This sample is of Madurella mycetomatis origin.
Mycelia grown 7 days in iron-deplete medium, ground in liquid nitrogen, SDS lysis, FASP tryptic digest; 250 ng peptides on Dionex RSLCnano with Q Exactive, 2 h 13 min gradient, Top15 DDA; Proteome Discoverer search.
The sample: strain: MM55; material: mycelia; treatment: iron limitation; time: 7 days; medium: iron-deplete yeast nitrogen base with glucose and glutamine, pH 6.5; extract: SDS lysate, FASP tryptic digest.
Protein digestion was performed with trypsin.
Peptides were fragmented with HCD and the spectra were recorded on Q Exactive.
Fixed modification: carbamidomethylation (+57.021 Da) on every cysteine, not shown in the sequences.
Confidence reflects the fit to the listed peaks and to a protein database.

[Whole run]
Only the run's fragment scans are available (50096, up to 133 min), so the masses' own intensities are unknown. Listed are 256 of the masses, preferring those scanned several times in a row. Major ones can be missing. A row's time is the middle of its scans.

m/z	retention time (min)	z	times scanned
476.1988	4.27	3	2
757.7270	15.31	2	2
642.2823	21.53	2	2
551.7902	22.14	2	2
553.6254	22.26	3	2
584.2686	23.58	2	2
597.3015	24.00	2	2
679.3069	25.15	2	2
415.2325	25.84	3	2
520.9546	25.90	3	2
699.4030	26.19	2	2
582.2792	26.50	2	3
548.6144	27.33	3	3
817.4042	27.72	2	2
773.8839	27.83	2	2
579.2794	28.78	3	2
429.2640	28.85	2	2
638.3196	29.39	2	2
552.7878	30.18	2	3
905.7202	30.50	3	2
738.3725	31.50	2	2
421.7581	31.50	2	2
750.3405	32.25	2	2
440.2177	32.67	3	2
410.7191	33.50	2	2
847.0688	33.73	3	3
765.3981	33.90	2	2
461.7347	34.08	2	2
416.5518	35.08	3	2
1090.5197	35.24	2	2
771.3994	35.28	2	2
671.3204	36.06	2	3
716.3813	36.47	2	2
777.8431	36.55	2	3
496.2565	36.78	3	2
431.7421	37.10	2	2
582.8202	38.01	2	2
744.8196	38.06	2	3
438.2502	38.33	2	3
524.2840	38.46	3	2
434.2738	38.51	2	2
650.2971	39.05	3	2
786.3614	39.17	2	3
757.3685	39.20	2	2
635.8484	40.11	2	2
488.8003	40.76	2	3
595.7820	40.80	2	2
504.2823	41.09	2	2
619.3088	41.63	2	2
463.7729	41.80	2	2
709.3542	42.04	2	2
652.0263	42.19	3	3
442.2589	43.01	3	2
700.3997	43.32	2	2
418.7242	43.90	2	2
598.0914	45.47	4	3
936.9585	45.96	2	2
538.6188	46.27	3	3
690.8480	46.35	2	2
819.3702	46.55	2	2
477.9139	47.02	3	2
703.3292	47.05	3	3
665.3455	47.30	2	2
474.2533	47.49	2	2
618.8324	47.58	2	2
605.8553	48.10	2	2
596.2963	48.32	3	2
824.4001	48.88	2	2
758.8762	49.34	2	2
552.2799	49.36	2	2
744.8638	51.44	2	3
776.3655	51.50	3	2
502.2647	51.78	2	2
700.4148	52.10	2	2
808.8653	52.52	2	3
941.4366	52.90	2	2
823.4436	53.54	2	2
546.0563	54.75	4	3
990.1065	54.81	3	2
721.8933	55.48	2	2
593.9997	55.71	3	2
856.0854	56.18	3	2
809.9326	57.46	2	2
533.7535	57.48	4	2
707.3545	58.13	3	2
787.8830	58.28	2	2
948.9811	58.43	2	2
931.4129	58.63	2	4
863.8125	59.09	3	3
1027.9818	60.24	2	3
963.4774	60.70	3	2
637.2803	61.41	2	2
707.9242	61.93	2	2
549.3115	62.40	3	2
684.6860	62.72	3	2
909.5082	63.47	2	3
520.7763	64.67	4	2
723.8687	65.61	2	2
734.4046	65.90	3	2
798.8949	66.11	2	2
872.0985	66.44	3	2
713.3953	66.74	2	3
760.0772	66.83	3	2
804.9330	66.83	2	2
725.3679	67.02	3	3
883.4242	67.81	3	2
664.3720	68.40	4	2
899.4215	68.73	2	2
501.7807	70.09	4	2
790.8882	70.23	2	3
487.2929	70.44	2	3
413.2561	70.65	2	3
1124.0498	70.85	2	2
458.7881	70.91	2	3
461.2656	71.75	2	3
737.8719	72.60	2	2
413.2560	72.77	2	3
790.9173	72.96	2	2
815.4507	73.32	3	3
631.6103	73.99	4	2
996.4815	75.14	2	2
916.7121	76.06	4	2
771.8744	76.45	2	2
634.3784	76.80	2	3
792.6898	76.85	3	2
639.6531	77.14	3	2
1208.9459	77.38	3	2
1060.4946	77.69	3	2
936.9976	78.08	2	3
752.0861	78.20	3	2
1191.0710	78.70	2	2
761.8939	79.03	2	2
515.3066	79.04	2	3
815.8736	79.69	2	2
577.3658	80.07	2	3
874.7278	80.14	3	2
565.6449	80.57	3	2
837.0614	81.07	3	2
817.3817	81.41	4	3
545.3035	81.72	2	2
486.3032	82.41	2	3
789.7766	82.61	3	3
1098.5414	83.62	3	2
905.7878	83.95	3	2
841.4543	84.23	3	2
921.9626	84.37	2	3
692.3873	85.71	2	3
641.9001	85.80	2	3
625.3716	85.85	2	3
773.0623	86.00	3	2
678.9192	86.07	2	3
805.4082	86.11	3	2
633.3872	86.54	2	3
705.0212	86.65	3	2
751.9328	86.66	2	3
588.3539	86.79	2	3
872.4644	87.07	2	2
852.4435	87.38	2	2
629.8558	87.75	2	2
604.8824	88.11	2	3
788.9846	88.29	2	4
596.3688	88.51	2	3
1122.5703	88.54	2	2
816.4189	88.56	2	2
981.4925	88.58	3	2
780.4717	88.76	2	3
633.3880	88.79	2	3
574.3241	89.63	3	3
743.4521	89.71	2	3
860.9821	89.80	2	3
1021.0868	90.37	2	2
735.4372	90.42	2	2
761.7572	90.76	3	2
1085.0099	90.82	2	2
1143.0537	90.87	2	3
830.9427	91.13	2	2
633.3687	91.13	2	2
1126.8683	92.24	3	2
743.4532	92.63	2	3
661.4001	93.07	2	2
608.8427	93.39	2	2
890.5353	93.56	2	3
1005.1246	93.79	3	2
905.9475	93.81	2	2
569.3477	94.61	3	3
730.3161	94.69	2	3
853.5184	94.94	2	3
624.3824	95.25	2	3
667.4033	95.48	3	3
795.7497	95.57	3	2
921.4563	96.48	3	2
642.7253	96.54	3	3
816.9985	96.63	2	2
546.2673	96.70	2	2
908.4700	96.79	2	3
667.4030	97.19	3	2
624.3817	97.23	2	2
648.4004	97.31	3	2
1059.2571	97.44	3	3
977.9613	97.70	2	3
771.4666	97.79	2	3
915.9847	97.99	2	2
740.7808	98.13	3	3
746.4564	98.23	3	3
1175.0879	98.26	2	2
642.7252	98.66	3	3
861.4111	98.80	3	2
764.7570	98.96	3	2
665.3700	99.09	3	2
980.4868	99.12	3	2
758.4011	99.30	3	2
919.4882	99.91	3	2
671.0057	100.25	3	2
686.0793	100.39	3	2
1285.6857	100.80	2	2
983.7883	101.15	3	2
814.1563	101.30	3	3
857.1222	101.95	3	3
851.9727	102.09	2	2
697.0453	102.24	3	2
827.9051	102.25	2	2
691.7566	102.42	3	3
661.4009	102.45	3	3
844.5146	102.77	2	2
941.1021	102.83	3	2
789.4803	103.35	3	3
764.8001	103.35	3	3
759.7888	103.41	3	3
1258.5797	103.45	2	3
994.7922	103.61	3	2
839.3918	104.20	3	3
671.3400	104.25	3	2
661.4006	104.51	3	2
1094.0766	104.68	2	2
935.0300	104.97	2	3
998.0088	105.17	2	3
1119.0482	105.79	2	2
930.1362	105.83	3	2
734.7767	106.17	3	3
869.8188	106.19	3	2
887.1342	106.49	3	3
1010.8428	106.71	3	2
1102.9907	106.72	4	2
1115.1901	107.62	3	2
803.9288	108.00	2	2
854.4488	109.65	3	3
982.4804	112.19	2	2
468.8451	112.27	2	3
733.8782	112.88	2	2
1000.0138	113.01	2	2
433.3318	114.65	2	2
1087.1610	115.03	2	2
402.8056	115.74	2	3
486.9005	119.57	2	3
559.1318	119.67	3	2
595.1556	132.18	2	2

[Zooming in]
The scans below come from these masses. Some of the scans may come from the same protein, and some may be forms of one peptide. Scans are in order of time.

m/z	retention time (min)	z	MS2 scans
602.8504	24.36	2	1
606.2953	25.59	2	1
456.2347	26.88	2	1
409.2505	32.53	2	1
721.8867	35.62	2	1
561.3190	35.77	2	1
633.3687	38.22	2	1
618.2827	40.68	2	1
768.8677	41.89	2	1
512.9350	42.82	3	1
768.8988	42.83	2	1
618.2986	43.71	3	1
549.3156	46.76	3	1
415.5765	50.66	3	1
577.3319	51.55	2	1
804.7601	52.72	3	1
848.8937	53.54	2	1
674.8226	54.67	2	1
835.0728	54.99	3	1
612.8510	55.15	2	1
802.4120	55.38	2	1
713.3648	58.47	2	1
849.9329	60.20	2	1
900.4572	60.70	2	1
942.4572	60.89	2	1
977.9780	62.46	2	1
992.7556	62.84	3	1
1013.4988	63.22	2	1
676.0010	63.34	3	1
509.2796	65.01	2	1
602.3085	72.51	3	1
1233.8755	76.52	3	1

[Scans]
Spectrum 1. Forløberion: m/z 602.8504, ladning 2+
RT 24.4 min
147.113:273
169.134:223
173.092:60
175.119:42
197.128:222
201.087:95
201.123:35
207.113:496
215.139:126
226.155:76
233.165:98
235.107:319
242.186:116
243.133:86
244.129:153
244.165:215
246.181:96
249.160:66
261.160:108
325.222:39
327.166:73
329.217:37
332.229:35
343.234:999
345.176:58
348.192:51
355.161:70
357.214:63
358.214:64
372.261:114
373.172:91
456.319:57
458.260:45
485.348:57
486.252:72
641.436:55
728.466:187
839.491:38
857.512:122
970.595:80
Annotation: 147.113: y1 +K; 244.165: y2 +P; 372.261: y3 +K; 485.348: y4 +I; 641.436: y6 +GV; 728.466: y7 +S; 857.512: y8 +E; 970.595: y9 +L; 235.107: b2 +AY; 348.192: b3 +L; 226.155: y2-H2O; 839.491: y8-H2O; 207.113: a2; 244.129: int SGV; 357.214: int SGVI; 373.172: int ESGV
Candidate peptides:
1) AYLESGVIKPK (confidence 99%)

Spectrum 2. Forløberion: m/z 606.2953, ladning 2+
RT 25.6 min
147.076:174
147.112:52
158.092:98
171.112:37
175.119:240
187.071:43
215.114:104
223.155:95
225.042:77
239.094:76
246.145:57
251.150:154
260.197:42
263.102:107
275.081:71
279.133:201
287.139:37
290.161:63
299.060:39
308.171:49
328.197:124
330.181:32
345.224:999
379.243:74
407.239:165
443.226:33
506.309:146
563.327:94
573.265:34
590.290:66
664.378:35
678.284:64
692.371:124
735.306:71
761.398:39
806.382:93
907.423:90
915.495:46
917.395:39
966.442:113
Annotation: 147.076: y1 +Q; 246.145: y2 +V; 251.150: b2 +HL; 308.171: b3 +G; 407.239: b4 +V; 506.309: b5 +V; 563.327: b6 +G; 692.371: b7 +E; 966.442: b9 +CN; 290.161: b3-H2O; 223.155: a2; 379.243: a4; 664.378: a7
Candidate peptides:
1) HLGVVGECNVQ (confidence 99%)

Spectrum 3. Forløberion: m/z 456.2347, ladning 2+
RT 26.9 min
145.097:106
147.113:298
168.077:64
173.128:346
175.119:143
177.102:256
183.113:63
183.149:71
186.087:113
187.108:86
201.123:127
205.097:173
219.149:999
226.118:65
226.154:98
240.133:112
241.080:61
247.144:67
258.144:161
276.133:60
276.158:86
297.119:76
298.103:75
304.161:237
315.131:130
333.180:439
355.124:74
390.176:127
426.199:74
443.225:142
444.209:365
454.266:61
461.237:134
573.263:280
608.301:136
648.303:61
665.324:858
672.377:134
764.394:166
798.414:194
Annotation: 147.113: y1 +K; 276.158: y2 +E; 333.180: y3 +G; 461.237: y4 +Q; 608.301: y5 +F; 665.324: y6 +G; 764.394: y7 +V; 247.144: b2 +FV; 304.161: b3 +G; 258.144: y2-H2O; 443.225: y4-H2O; 444.209: y4-NH3; 648.303: y6-NH3; 219.149: a2; 177.102: int GF-CO; 186.087: int QG; 205.097: int GF; 276.133: int FQ; 297.119: int QGE-H2O; 315.131: int QGE; 390.176: int GFQG
Candidate peptides:
1) FVGFQGEK (confidence 99%)

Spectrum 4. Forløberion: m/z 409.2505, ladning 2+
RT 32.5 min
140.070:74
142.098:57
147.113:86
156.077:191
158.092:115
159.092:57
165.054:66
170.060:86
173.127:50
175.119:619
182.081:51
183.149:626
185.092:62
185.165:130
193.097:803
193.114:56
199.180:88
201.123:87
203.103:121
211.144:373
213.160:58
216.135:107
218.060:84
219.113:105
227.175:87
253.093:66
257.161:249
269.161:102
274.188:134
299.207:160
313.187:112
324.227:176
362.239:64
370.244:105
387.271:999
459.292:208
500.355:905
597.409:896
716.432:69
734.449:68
Annotation: 175.119: y1 +R; 274.188: y2 +V; 387.271: y3 +I; 500.355: y4 +I; 597.409: y5 +P; 299.207: y5 2+; 158.092: y1-NH3; 257.161: y2-NH3; 370.244: y3-NH3; 193.097: a2; 183.149: int PI-CO; 185.165: int IV-CO; 199.180: int II-CO; 211.144: int PI; 213.160: int IV; 227.175: int II; 324.227: int PII
Candidate peptides:
1) GYPIIVR (confidence 99%)

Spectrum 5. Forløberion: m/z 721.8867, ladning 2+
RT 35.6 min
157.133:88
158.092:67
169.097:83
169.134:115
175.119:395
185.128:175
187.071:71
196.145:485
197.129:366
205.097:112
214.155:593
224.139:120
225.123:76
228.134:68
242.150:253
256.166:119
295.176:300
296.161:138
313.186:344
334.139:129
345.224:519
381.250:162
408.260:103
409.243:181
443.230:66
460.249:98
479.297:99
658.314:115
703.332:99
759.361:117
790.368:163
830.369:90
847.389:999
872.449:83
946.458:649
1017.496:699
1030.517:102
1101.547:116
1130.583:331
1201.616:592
Annotation: 175.119: y1 +R; 345.224: y3 +AV; 460.249: y4 +D; 703.332: y6 +NE; 790.368: y7 +S; 847.389: y8 +G; 946.458: y9 +V; 1017.496: y10 +A; 1130.583: y11 +L; 1201.616: y12 +A; 242.150: b2 +QI; 313.186: b3 +A; 158.092: y1-NH3; 830.369: y8-NH3; 224.139: b2-H2O; 225.123: b2-NH3; 295.176: b3-H2O; 296.161: b3-NH3; 408.260: b4-H2O; 409.243: b4-NH3; 479.297: b5-H2O; 214.155: a2; 157.133: int IA-CO; 185.128: int IA; 187.071: int DA; 228.134: int AVG; 256.166: int ALA
Candidate peptides:
1) QIALAVGSNEDAVR (confidence 99%)

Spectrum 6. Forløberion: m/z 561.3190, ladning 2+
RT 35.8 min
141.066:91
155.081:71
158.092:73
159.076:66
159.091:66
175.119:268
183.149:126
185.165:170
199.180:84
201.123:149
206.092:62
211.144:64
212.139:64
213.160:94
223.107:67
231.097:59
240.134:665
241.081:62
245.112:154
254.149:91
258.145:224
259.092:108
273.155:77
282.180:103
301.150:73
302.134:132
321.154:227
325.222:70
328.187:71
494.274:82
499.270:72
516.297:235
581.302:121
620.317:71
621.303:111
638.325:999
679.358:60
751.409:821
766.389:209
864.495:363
Annotation: 175.119: y1 +R; 494.274: y4 +GVY; 581.302: y5 +S; 638.325: y6 +G; 751.409: y7 +L; 864.495: y8 +I; 159.076: b2 +GT; 258.145: b3 +V; 158.092: y1-NH3; 321.154: y2-NH3; 620.317: y6-H2O; 621.303: y6-NH3; 141.066: b2-H2O; 240.134: b3-H2O; 185.165: int VI-CO; 201.123: int TV; 213.160: int VI; 301.150: int GSGV
Candidate peptides:
1) GTVILGSGVYR (confidence 99%)

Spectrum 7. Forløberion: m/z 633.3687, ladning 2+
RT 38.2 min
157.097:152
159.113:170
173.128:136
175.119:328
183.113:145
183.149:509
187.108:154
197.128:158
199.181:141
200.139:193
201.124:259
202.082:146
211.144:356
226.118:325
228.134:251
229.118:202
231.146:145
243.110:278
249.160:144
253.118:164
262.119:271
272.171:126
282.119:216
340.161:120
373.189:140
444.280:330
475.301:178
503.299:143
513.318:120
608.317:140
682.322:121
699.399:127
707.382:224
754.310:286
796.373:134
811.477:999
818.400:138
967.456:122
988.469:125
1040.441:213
Annotation: 175.119: y1 +R; 811.477: y7; 157.097: b2 +VG
Candidate peptides:
1) VGGQLPQNIALR (confidence 50%)
2) something unlisted (confidence 50%)

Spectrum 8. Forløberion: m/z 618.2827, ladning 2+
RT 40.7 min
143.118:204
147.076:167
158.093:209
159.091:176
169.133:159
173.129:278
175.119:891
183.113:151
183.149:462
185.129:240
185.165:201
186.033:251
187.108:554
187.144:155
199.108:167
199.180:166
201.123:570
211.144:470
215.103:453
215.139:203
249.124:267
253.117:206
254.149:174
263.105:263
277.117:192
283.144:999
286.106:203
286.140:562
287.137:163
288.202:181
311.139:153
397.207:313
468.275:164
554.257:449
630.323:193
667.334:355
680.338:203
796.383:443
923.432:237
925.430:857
Annotation: 175.119: y1 +R; 554.257: y4 +SYE; 667.334: y5 +L; 796.383: y6 +E; 925.430: y7 +E; 311.139: b2 +YF; 158.093: y1-NH3; 287.137: y2-NH3; 283.144: a2
Candidate peptides:
1) YFEELSYER (confidence 99%)

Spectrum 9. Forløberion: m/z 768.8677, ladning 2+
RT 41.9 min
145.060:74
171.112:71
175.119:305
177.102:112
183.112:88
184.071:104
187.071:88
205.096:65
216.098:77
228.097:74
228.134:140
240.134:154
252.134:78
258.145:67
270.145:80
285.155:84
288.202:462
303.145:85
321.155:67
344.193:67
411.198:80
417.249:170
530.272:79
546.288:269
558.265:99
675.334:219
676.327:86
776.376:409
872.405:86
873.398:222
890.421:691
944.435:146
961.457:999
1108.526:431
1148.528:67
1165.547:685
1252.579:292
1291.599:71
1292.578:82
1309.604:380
Annotation: 175.119: y1 +R; 288.202: y2 +L; 417.249: y3 +E; 546.288: y4 +E; 675.334: y5 +E; 776.376: y6 +T; 890.421: y7 +N; 961.457: y8 +A; 1108.526: y9 +F; 1165.547: y10 +G; 1252.579: y11 +S; 1309.604: y12 +G; 228.134: b3 +GGL; 285.155: b4 +G; 872.405: y7-H2O; 873.398: y7-NH3; 944.435: y8-NH3; 1148.528: y10-NH3; 1291.599: y12-H2O; 1292.578: y12-NH3; 411.198: b6-H2O; 558.265: b7-H2O; 145.060: int GS; 171.112: int GL; 177.102: int GF-CO; 205.096: int GF; 216.098: int NT; 240.134: int LGS-H2O; 258.145: int LGS
Candidate peptides:
1) GGLGSGFANTEEELR (confidence 99%)

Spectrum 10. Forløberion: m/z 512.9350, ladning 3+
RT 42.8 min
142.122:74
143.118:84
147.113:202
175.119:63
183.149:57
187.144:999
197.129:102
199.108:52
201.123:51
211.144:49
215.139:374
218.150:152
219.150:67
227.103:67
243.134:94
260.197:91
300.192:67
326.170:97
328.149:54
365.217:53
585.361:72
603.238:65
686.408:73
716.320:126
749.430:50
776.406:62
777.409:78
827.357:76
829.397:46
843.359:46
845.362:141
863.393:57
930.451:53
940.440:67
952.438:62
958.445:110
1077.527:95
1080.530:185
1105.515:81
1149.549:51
Annotation: 147.113: y1 +K; 218.150: y2 +A; 365.217: y3 +F; 749.430: y6 +RDL; 1080.530: y9 +SED; 215.139: b2 +TL; 201.123: y2-NH3; 197.129: b2-H2O; 326.170: b3-H2O; 187.144: a2; 243.134: int LE
Candidate peptides:
1) TLELSEDRDLFAK (confidence 99%)

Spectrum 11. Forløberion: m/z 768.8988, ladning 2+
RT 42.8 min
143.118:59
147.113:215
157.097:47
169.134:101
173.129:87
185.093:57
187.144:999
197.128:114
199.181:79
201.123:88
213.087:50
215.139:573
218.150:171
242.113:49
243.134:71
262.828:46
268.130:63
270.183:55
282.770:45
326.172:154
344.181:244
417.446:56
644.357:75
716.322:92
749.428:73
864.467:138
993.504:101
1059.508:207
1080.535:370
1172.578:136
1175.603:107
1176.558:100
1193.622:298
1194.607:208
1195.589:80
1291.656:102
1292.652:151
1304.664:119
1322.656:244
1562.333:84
Same neutral mass as scan 10, at another charge and at about the same time. Shared peaks include scan 10's b2, y1, y2, y6 and y9.
Annotation: 147.113: y1 +K; 218.150: y2 +A; 749.428: y6; 864.467: y7 +D; 993.504: y8 +E; 1080.535: y9 +S; 1193.622: y10 +L; 1322.656: y11 +E; 215.139: b2 +TL; 344.181: b3 +E; 1059.508: b9; 1172.578: b10 +L; 201.123: y2-NH3; 1175.603: y10-H2O; 1304.664: y11-H2O; 197.128: b2-H2O; 326.172: b3-H2O; 187.144: a2; 243.134: int LE
Candidate peptides:
1) TLELSEDRDLFAK (confidence 99%)

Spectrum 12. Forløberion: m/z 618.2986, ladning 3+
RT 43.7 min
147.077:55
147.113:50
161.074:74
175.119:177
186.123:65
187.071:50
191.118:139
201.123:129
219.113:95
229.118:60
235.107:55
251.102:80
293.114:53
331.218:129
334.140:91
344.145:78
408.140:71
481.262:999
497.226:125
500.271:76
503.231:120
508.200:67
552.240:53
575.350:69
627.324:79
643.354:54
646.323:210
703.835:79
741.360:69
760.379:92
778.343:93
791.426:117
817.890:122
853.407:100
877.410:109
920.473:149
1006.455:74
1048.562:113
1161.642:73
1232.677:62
Annotation: 175.119: y1 +R; 331.218: y2 +R; 500.271: y8 2+; 646.323: y10 2+ +YE; 703.835: y11 2+ +D; 760.379: y12 2+ +L; 817.890: y13 2+ +D; 853.407: y14 2+ +A; 219.113: b2 +FA; 334.140: b3 +D; 627.324: y5-NH3; 741.360: y6-NH3; 191.118: a2; 344.145: int DLD; 408.140: int DYE
Candidate peptides:
1) FADLDYELQNPTDRR (confidence 99%)

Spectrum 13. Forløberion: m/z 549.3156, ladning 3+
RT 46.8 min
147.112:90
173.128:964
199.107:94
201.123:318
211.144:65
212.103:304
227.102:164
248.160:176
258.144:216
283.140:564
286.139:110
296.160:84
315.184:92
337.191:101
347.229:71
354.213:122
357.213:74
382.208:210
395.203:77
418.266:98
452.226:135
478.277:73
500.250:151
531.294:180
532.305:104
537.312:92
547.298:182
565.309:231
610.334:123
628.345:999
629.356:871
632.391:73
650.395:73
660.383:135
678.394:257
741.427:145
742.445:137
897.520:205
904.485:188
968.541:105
Annotation: 147.112: y1 +K; 248.160: y2 +T; 347.229: y3 +V; 418.266: y4 +A; 532.305: y5 +N; 629.356: y6 +P; 315.184: y6 2+; 742.445: y7 +L; 968.541: y9 +PE; 478.277: b5; 565.309: b6 +S; 678.394: b7 +L; 904.485: b9 +PE; 201.123: y4-NH3 2+; 258.144: y5-NH3 2+; 547.298: b6-H2O; 660.383: b7-H2O; 537.312: a6; 650.395: a7; 283.140: int PNA; 382.208: int PNAV; 395.203: int LGHS
Candidate peptides:
1) IGLGHSLPELPNAVTK (confidence 99%)
Likely also present: TVGVLPPTWK/2 at m/z 549.32, with 357.213: b4; 531.294: y4; 628.345: y5; 741.427: y6; 897.520: y8

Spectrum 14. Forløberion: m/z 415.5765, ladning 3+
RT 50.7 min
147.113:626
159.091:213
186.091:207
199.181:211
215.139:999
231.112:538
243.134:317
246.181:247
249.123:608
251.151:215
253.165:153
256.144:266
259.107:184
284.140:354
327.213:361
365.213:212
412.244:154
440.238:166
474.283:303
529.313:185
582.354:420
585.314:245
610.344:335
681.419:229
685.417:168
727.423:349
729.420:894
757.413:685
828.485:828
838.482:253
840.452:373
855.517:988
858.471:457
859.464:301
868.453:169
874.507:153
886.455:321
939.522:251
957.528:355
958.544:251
Annotation: 147.113: y1 +K; 246.181: y2 +V; 529.313: y4 +PW; 685.417: y5 +R; 855.517: y7 +GI; 243.134: b2 +LE; 215.139: a2; 327.213: int GIR; 440.238: int RPW; 474.283: int FGIR; 159.091: W immonium
Candidate peptides:
1) LEFGIRPWVK (confidence 99%)

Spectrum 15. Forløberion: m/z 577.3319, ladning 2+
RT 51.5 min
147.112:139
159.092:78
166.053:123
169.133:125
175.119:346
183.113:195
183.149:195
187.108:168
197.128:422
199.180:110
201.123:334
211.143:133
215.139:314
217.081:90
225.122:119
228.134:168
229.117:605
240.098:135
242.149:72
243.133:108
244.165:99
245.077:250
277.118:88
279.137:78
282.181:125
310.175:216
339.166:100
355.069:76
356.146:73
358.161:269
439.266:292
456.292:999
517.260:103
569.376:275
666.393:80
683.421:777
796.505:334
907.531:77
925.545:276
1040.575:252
Annotation: 175.119: y1 +R; 456.292: y4 +PIA; 569.376: y5 +I; 683.421: y6 +N; 796.505: y7 +I; 925.545: y8 +E; 1040.575: y9 +D; 229.117: b2 +LD; 358.161: b3 +E; 439.266: y4-NH3; 666.393: y6-NH3; 907.531: y8-H2O; 201.123: a2; 183.149: int IP-CO; 211.143: int IP; 215.139: int EI-CO; 217.081: int DE-CO; 225.122: int EI-H2O; 228.134: int IN; 243.133: int EI; 245.077: int DE; 282.181: int PIA
Candidate peptides:
1) LDEINIPIAR (confidence 99%)

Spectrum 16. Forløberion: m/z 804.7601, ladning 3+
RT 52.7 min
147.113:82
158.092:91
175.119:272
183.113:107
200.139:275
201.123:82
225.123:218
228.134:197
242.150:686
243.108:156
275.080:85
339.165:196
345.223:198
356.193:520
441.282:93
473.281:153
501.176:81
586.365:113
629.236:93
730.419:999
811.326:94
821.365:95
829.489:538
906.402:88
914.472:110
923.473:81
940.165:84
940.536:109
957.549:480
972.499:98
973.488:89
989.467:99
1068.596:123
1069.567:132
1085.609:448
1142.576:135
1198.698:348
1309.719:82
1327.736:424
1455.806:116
Annotation: 175.119: y1 +R; 345.223: y3 +GL; 473.281: y4 +Q; 586.365: y5 +L; 730.419: y7 +GS; 829.489: y8 +V; 957.549: y9 +Q; 1085.609: y10 +Q; 1198.698: y11 +L; 1327.736: y12 +E; 1455.806: y13 +K; 972.499: y17 2+; 242.150: b2 +LQ; 356.193: b3 +N; 158.092: y1-NH3; 1309.719: y12-H2O; 225.123: b2-NH3; 339.165: b3-NH3; 183.113: int SL-H2O; 200.139: int NI-CO; 201.123: int SL; 228.134: int NI; 243.108: int QN; 275.080: int CN
Candidate peptides:
1) LQNIVDCNKELQQVGSLQGLR (confidence 99%)

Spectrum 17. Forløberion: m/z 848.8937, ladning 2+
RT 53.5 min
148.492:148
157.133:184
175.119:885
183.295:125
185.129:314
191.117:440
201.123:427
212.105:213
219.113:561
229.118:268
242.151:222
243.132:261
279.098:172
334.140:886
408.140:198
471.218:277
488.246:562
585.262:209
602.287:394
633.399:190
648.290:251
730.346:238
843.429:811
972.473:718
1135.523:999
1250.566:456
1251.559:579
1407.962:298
Compared with scan 12, the neutral mass is about 156.10 Da lighter. Shared peaks include scan 12's b2, b3 and y1.
Annotation: 175.119: y1 +R; 488.246: y4 +PTD; 602.287: y5 +N; 730.346: y6 +Q; 843.429: y7 +L; 972.473: y8 +E; 1135.523: y9 +Y; 1250.566: y10 +D; 219.113: b2 +FA; 334.140: b3 +D; 471.218: y4-NH3; 585.262: y5-NH3; 191.117: a2; 201.123: int DL-CO; 229.118: int DL; 242.151: int LQ; 243.132: int EL; 279.098: int DY; 408.140: int DYE; 1251.559: y10 13C
Candidate peptides:
1) FADLDYELQNPTDR (confidence 99%)

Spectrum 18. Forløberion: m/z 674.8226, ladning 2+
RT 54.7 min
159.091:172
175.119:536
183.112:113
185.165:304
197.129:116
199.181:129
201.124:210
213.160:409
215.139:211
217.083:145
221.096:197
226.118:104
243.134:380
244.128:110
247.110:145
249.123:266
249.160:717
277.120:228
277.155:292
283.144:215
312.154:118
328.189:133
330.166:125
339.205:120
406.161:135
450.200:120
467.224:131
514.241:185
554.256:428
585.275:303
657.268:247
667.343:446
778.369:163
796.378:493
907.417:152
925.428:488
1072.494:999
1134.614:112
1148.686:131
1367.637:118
Compared with scan 8, this peptide measures about 113.08 Da heavier. Recurring here: scan 8's y1, y4, y5, y6 and y7.
Annotation: 175.119: y1 +R; 467.224: y3 +YE; 554.256: y4 +S; 667.343: y5 +L; 796.378: y6 +E; 925.428: y7 +E; 1072.494: y8 +F; 277.155: b2 +LY; 450.200: y3-NH3; 778.369: y6-H2O; 907.417: y7-H2O; 249.160: a2; 183.112: int LS-H2O; 201.124: int LS; 215.139: int EL-CO; 243.134: int EL; 249.123: int FE-CO; 277.120: int FE; 312.154: int ELS-H2O; 330.166: int ELS; 406.161: int FEE
Candidate peptides:
1) LYFEELSYER (confidence 99%)

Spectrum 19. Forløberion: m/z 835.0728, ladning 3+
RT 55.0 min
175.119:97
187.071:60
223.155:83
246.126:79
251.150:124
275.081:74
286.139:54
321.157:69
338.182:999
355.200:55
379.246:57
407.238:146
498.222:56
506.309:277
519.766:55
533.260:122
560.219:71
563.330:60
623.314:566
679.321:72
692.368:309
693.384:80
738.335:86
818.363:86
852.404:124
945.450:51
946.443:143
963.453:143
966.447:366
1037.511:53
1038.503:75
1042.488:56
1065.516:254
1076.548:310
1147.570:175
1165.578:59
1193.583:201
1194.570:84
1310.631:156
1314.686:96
Against scan 2, the neutral mass is about 1291.62 Da heavier. Recurring here: scan 2's b2, b4, b5, b6, b7 and b9.
Annotation: 175.119: y1 +R; 338.182: y2 +Y; 623.314: y5 +GLD; 738.335: y6 +D; 963.453: y8 +QP; 1147.570: y10 +AL; 1310.631: y11 +Y; 251.150: b2 +HL; 407.238: b4 +GV; 506.309: b5 +V; 563.330: b6 +G; 692.368: b7 +E; 852.404: b8 +C; 966.447: b9 +N; 1065.516: b10 +V; 533.260: b10 2+; 1193.583: b11 +Q; 321.157: y2-NH3; 818.363: y7-NH3; 945.450: y8-H2O; 223.155: a2; 379.246: a4; 1165.578: a11; 187.071: int GE; 275.081: int CN; 286.139: int VGE; 498.222: int PDGLD
Candidate peptides:
1) HLGVVGECNVQYALQPDGLDYR (confidence 99%)

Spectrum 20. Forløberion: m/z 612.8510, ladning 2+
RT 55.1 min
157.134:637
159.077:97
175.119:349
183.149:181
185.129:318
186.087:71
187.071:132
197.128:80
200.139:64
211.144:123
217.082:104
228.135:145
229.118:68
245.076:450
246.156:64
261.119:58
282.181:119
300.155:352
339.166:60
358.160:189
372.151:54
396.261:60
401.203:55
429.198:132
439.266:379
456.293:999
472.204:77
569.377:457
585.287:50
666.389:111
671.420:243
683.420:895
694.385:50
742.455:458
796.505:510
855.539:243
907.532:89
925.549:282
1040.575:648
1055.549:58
Relative to scan 15, this peptide measures about 71.04 Da heavier. Recurring here: that scan's y1, y4, y5, y6, y7, y8 and y9. Moved by the same mass: scan 15's b2 to 300.155 (b3 here), b3 to 429.198 (b4 here).
Annotation: 175.119: y1 +R; 246.156: y2 +A; 456.293: y4 +PI; 569.377: y5 +I; 683.420: y6 +N; 796.505: y7 +I; 925.549: y8 +E; 1040.575: y9 +D; 185.129: b2 +AL; 300.155: b3 +D; 429.198: b4 +E; 439.266: y4-NH3; 666.389: y6-NH3; 907.532: y8-H2O; 157.134: a2; 401.203: a4; 183.149: int IP-CO; 200.139: int IN-CO; 211.144: int IP; 217.082: int DE-CO; 228.135: int IN; 229.118: int LD; 245.076: int DE; 282.181: int PIA; 358.160: int LDE; 472.204: int DEIN
Candidate peptides:
1) ALDEINIPIAR (confidence 99%)

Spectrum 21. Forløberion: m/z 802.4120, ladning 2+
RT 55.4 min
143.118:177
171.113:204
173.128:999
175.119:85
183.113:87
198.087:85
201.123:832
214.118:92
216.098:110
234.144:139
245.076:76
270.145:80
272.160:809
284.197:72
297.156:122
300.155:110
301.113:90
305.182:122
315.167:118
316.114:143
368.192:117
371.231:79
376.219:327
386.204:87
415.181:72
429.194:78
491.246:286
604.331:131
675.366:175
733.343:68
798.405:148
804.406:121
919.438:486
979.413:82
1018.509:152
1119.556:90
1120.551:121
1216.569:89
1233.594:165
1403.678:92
Annotation: 234.144: y2 +SK; 305.182: y3 +A; 376.219: y4 +A; 491.246: y5 +D; 604.331: y6 +L; 675.366: y7 +A; 804.406: y8 +E; 919.438: y9 +D; 1018.509: y10 +V; 1119.556: y11 +T; 1233.594: y12 +N; 201.123: b2 +SI; 272.160: b3 +A; 371.231: b4 +V; 1216.569: y12-NH3; 183.113: b2-H2O; 173.128: a2; 143.118: int AV-CO; 171.113: int AV; 198.087: int NT-H2O; 214.118: int VN; 216.098: int NT; 245.076: int DE; 284.197: int IAV; 297.156: int VNT-H2O; 300.155: int ALD; 315.167: int VNT; 316.114: int DEA; 386.204: int AVNT; 415.181: int VDEA; 1120.551: y11 13C
Candidate peptides:
1) SIAVNTVDEALDAASK (confidence 99%)

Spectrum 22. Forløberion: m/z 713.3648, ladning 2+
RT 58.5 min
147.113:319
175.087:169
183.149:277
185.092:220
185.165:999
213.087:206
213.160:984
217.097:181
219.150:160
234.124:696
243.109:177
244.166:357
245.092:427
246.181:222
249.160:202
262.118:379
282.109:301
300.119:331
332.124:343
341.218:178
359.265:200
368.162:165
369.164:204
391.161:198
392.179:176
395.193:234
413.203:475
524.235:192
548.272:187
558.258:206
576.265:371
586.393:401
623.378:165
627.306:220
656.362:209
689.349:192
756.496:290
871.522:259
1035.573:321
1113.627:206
Annotation: 147.113: y1 +K; 623.378: y5; 1035.573: y9; 262.118: b2 +NF; 391.161: b3 +E; 245.092: b2-NH3; 234.124: a2; 392.179: int LDY; 413.203: int PSLD; 576.265: int PSLDY; 689.349: int PSLDYI
Candidate peptides:
1) NFEPSLDYIVTK (confidence 55%)
2) something unlisted (confidence 45%)

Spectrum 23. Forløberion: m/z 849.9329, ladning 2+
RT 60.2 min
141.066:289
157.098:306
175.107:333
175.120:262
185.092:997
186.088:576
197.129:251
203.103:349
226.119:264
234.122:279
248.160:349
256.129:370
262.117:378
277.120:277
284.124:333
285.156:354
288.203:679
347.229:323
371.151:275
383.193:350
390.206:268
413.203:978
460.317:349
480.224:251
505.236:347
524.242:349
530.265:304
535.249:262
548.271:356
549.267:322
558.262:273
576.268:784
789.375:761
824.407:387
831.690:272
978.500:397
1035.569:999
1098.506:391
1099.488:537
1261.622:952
Annotation: 248.160: y2 +TK; 347.229: y3 +V; 460.317: y4 +I; 1035.569: y9; 203.103: b2 +TT; 535.249: b5 +ANF; 185.092: b2-H2O; 256.129: b3-H2O; 371.151: b4-NH3; 175.107: a2; 413.203: int PSLD; 576.268: int PSLDY
Candidate peptides:
1) TTANFEPSLDYIVTK (confidence 90%)

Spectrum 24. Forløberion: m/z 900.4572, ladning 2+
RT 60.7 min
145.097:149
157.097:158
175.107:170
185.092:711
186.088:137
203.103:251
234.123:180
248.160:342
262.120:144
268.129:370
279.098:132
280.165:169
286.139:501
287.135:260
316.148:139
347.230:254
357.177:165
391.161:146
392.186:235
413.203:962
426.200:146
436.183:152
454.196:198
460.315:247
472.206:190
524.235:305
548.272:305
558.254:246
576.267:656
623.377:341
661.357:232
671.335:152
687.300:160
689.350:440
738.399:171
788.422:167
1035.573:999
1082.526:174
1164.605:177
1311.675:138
Against scan 23, the neutral mass is about 101.05 Da heavier. Recurring here: that scan's b2, y2, y3, y4 and y9.
Annotation: 248.160: y2 +TK; 347.230: y3 +V; 460.315: y4 +I; 623.377: y5 +Y; 738.399: y6 +D; 1035.573: y9 +PSL; 1164.605: y10 +E; 1311.675: y11 +F; 203.103: b2 +TT; 185.092: b2-H2O; 286.139: b3-H2O; 357.177: b4-H2O; 472.206: b5-NH3; 175.107: a2; 186.088: int AN; 234.123: int NF-CO; 262.120: int NF; 279.098: int DY; 287.135: int TAN; 316.148: int SLD; 391.161: int NFE; 413.203: int PSLD; 576.267: int PSLDY; 689.350: int PSLDYI
Candidate peptides:
1) TTTANFEPSLDYIVTK (confidence 99%)

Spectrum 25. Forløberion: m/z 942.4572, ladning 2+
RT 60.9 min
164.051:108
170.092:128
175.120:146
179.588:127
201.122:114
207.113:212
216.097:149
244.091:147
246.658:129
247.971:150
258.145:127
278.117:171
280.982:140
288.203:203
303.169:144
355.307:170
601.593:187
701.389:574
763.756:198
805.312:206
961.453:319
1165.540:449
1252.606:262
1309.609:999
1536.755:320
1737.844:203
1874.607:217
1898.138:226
Against scan 9, this peptide measures about 347.18 Da heavier. Recurring here: scan 9's y1, y2, y8, y10 and y12.
Annotation: 175.120: y1 +R; 288.203: y2 +L; 961.453: y8; 1165.540: y10 +GF; 1309.609: y12 +GS; 1536.755: y15 +GGL; 207.113: a2; 216.097: int NT; 258.145: int LGS
Candidate peptides:
1) YALGGLGSGFANTEEELR (confidence 90%)

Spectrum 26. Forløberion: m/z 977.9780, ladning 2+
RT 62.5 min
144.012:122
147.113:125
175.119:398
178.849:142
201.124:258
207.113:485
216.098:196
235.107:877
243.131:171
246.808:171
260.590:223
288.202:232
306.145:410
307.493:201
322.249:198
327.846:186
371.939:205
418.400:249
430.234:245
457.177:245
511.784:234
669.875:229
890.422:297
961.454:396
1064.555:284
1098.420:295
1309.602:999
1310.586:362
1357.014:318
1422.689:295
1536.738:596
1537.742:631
Relative to scan 25, this peptide measures about 71.04 Da heavier. Recurring here: that scan's y1, y2, y8, y12 and y15.
Annotation: 175.119: y1 +R; 288.202: y2 +L; 890.422: y7; 961.454: y8 +A; 1309.602: y12; 1422.689: y13 +L; 1536.738: y15 +GG; 235.107: b2 +AY; 306.145: b3 +A; 207.113: a2; 216.098: int NT; 1537.742: y15 13C
Candidate peptides:
1) AYALGGLGSGFANTEEELR (confidence 99%)

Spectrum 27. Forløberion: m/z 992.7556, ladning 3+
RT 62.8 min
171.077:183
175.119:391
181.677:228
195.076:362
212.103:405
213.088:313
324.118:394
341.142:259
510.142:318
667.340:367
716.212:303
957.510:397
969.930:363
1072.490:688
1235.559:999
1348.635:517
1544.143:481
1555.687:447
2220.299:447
Compared with scan 18, this peptide measures about 1627.61 Da heavier. Shared peaks include that scan's y1, y5 and y8.
Annotation: 175.119: y1 +R; 667.340: y5; 1072.490: y8 +FEE; 1235.559: y9 +Y; 1348.635: y10 +L; 212.103: b2 +NP; 341.142: b3 +E; 195.076: b2-NH3; 324.118: b3-NH3
Candidate peptides:
1) NPETMSTDYDCADKLYFEELSYER (confidence 90%)

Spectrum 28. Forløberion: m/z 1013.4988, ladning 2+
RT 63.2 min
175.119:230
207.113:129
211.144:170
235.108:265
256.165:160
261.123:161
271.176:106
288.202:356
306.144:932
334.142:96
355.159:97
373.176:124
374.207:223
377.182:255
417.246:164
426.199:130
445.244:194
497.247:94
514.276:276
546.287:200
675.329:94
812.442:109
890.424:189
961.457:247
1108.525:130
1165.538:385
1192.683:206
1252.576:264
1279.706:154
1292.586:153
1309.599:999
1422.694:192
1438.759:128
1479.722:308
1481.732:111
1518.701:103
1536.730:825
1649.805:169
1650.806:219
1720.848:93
Compared with scan 26, the neutral mass is about 71.04 Da heavier. Recurring here: that scan's y1, y2, y7, y8, y12, y13 and y15. Shifted by that mass: that scan's b2 to 306.144 (b3 here), b3 to 377.182 (b4 here).
Annotation: 175.119: y1 +R; 288.202: y2 +L; 417.246: y3 +E; 546.287: y4 +E; 675.329: y5 +E; 890.424: y7 +NT; 961.457: y8 +A; 1108.525: y9 +F; 1165.538: y10 +G; 1252.576: y11 +S; 1309.599: y12 +G; 1422.694: y13 +L; 1479.722: y14 +G; 1536.730: y15 +G; 1649.805: y16 +L; 1720.848: y17 +A; 306.144: b3 +AAY; 377.182: b4 +A; 271.176: y2-NH3; 1292.586: y12-NH3; 1518.701: y15-H2O; 207.113: int AY-CO; 235.108: int AY; 1650.806: y16 13C
Candidate peptides:
1) AAYALGGLGSGFANTEEELR (confidence 99%)

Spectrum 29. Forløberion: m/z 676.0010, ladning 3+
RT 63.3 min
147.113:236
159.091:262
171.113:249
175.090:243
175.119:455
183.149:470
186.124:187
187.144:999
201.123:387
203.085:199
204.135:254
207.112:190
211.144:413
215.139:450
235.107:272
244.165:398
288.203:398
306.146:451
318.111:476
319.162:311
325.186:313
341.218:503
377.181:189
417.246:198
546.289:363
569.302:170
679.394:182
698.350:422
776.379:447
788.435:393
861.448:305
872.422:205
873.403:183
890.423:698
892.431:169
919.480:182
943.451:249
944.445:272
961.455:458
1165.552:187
Same neutral mass as scan 28, in a different charge state and at about the same time. Recurring here: scan 28's b4, y1, y2, y3, y4, y7, y8 and y10.
Annotation: 175.119: y1 +R; 288.203: y2 +L; 417.246: y3 +E; 546.289: y4 +E; 776.379: y6 +TE; 890.423: y7 +N; 961.455: y8 +A; 1165.552: y10 +GF; 306.146: b3 +AAY; 377.181: b4 +A; 861.448: b10; 873.403: y7-NH3; 943.451: y8-H2O; 341.218: int LGGL
Candidate peptides:
1) AAYALGGLGSGFANTEEELR (confidence 99%)

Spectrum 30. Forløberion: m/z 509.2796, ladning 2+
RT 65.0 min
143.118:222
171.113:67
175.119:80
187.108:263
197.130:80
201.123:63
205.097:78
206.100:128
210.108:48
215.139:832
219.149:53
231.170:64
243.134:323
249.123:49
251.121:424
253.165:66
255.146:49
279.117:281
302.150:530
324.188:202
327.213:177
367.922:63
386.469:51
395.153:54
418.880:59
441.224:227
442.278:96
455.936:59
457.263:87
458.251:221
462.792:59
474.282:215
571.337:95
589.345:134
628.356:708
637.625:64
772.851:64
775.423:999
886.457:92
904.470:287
Against scan 14, the neutral mass is about 227.16 Da lighter. The peaks in common include scan 14's b2. Shifted by that mass: scan 14's y4 to 302.150 (y2 here), y5 to 458.251 (y3 here), y7 to 628.356 (y5 here).
Annotation: 205.097: y1 +W; 302.150: y2 +P; 458.251: y3 +R; 571.337: y4 +I; 628.356: y5 +G; 775.423: y6 +F; 904.470: y7 +E; 243.134: b2 +LE; 441.224: y3-NH3; 886.457: y7-H2O; 215.139: a2; 143.118: int GI-CO; 171.113: int GI; 327.213: int GIR; 474.282: int FGIR
Candidate peptides:
1) LEFGIRPW (confidence 99%)

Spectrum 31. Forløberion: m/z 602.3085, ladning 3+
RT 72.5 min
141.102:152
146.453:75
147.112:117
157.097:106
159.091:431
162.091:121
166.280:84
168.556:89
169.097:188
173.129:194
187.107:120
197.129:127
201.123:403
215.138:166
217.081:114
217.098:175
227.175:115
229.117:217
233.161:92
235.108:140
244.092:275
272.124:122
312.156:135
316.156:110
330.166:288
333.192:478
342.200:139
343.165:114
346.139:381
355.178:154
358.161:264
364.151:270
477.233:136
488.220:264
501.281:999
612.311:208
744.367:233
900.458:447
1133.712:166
Annotation: 147.112: y1 +K; 333.192: y2 +W; 501.281: y4 +PA; 744.367: y6 +DQ; 900.458: y8 +GV; 235.108: b2 +FS; 364.151: b3 +E; 477.233: b4 +I; 612.311: y5-NH3; 217.098: b2-H2O; 346.139: b3-H2O; 141.102: int PA-CO; 157.097: int GV; 169.097: int PA; 173.129: int SI-CO; 201.123: int SI; 217.081: int SE; 227.175: int IL; 229.117: int LD; 244.092: int DQ; 272.124: int GVD; 312.156: int SEI-H2O; 330.166: int SEI; 342.200: int ILD; 355.178: int PAW; 159.091: W immonium
Candidate peptides:
1) FSEILDSIGVDQPAWK (confidence 99%)

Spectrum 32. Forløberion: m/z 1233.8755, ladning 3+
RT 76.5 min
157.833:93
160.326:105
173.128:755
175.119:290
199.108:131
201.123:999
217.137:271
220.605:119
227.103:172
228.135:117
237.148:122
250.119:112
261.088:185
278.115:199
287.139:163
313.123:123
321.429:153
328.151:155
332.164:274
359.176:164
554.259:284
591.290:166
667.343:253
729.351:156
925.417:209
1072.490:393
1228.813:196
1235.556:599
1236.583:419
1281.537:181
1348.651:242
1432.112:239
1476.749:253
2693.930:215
Annotation: 175.119: y1 +R; 554.259: y4 +SYE; 667.343: y5 +L; 925.417: y7 +EE; 1072.490: y8 +F; 1235.556: y9 +Y; 1348.651: y10 +L; 1476.749: y11 +K; 201.123: b2 +TV; 332.164: b3 +M; 287.139: y2-NH3; 173.128: a2; 199.108: int PE-CO; 227.103: int PE; 228.135: int IN; 250.119: int NY-CO; 278.115: int NY; 328.151: int PET; 359.176: int MIN
Candidate peptides:
1) TVMINYNPETMSTDYDCADKLYFEELSYER as its M+2 isotope (confidence 90%)

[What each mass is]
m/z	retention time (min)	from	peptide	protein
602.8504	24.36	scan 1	AYLESGVIKPK	Carbamoyl phosphate synthase arginine-specific large chain, mitochondrial (A0A175WGX2)
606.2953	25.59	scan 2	HLGVVGECNVQ	Carbamoyl phosphate synthase arginine-specific large chain, mitochondrial (A0A175WGX2)
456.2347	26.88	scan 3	FVGFQGEK	Carbamoyl phosphate synthase arginine-specific large chain, mitochondrial (A0A175WGX2)
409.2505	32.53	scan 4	GYPIIVR	Carbamoyl phosphate synthase arginine-specific large chain, mitochondrial (A0A175WGX2)
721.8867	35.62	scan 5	QIALAVGSNEDAVR	Carbamoyl phosphate synthase arginine-specific large chain, mitochondrial (A0A175WGX2)
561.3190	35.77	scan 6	GTVILGSGVYR	Carbamoyl phosphate synthase arginine-specific large chain, mitochondrial (A0A175WGX2)
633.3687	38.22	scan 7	VGGQLPQNIALR (uncertain)	Carbamoyl phosphate synthase arginine-specific large chain, mitochondrial (A0A175WGX2), if the peptide is right
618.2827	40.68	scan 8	YFEELSYER	Carbamoyl phosphate synthase arginine-specific large chain, mitochondrial (A0A175WGX2)
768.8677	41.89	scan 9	GGLGSGFANTEEELR	Carbamoyl phosphate synthase arginine-specific large chain, mitochondrial (A0A175WGX2)
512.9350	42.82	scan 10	TLELSEDRDLFAK	Carbamoyl phosphate synthase arginine-specific large chain, mitochondrial (A0A175WGX2)
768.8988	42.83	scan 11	TLELSEDRDLFAK	Carbamoyl phosphate synthase arginine-specific large chain, mitochondrial (A0A175WGX2)
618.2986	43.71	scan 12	FADLDYELQNPTDRR	Carbamoyl phosphate synthase arginine-specific large chain, mitochondrial (A0A175WGX2)
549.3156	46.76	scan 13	IGLGHSLPELPNAVTK	Carbamoyl phosphate synthase arginine-specific large chain, mitochondrial (A0A175WGX2)
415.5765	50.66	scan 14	LEFGIRPWVK	Carbamoyl phosphate synthase arginine-specific large chain, mitochondrial (A0A175WGX2)
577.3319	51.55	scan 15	LDEINIPIAR	Carbamoyl phosphate synthase arginine-specific large chain, mitochondrial (A0A175WGX2)
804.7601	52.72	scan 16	LQNIVDCNKELQQVGSLQGLR	Carbamoyl phosphate synthase arginine-specific large chain, mitochondrial (A0A175WGX2)
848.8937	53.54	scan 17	FADLDYELQNPTDR	Carbamoyl phosphate synthase arginine-specific large chain, mitochondrial (A0A175WGX2)
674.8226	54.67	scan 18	LYFEELSYER	Carbamoyl phosphate synthase arginine-specific large chain, mitochondrial (A0A175WGX2)
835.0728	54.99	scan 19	HLGVVGECNVQYALQPDGLDYR	Carbamoyl phosphate synthase arginine-specific large chain, mitochondrial (A0A175WGX2)
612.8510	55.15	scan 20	ALDEINIPIAR	Carbamoyl phosphate synthase arginine-specific large chain, mitochondrial (A0A175WGX2)
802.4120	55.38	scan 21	SIAVNTVDEALDAASK	Carbamoyl phosphate synthase arginine-specific large chain, mitochondrial (A0A175WGX2)
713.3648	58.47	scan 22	NFEPSLDYIVTK (uncertain)	Carbamoyl phosphate synthase arginine-specific large chain, mitochondrial (A0A175WGX2), if the peptide is right
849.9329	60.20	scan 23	TTANFEPSLDYIVTK	Carbamoyl phosphate synthase arginine-specific large chain, mitochondrial (A0A175WGX2)
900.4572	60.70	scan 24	TTTANFEPSLDYIVTK	Carbamoyl phosphate synthase arginine-specific large chain, mitochondrial (A0A175WGX2)
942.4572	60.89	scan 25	YALGGLGSGFANTEEELR	Carbamoyl phosphate synthase arginine-specific large chain, mitochondrial (A0A175WGX2)
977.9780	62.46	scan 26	AYALGGLGSGFANTEEELR	Carbamoyl phosphate synthase arginine-specific large chain, mitochondrial (A0A175WGX2)
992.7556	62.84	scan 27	NPETMSTDYDCADKLYFEELSYER	Carbamoyl phosphate synthase arginine-specific large chain, mitochondrial (A0A175WGX2)
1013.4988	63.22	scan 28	AAYALGGLGSGFANTEEELR	Carbamoyl phosphate synthase arginine-specific large chain, mitochondrial (A0A175WGX2)
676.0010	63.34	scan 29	AAYALGGLGSGFANTEEELR	Carbamoyl phosphate synthase arginine-specific large chain, mitochondrial (A0A175WGX2)
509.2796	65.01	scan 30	LEFGIRPW	Carbamoyl phosphate synthase arginine-specific large chain, mitochondrial (A0A175WGX2)
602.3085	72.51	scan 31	FSEILDSIGVDQPAWK	Carbamoyl phosphate synthase arginine-specific large chain, mitochondrial (A0A175WGX2)
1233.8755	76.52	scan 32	TVMINYNPETMSTDYDCADKLYFEELSYER as its M+2 isotope	Carbamoyl phosphate synthase arginine-specific large chain, mitochondrial (A0A175WGX2)

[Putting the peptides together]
- Scans 1, 2, 3, 4, 5, 6, 8, 9, 10, 11, 12, 13, 14, 15, 16, 17, 18, 19, 20, 21, 23, 24, 25, 26, 27, 28, 29, 30, 31 and 32: 28 peptides of Carbamoyl phosphate synthase arginine-specific large chain, mitochondrial (MMYC01_200506, A0A175WGX2). These scans cover residues 77-87, 207-246, 248-274, 357-378, 408-439, 487-509, 541-561, 577-590, 594-603, 636-646, 671-700 and 754-769 of its 1169 residues. Scans 7 and 22 may belong here too.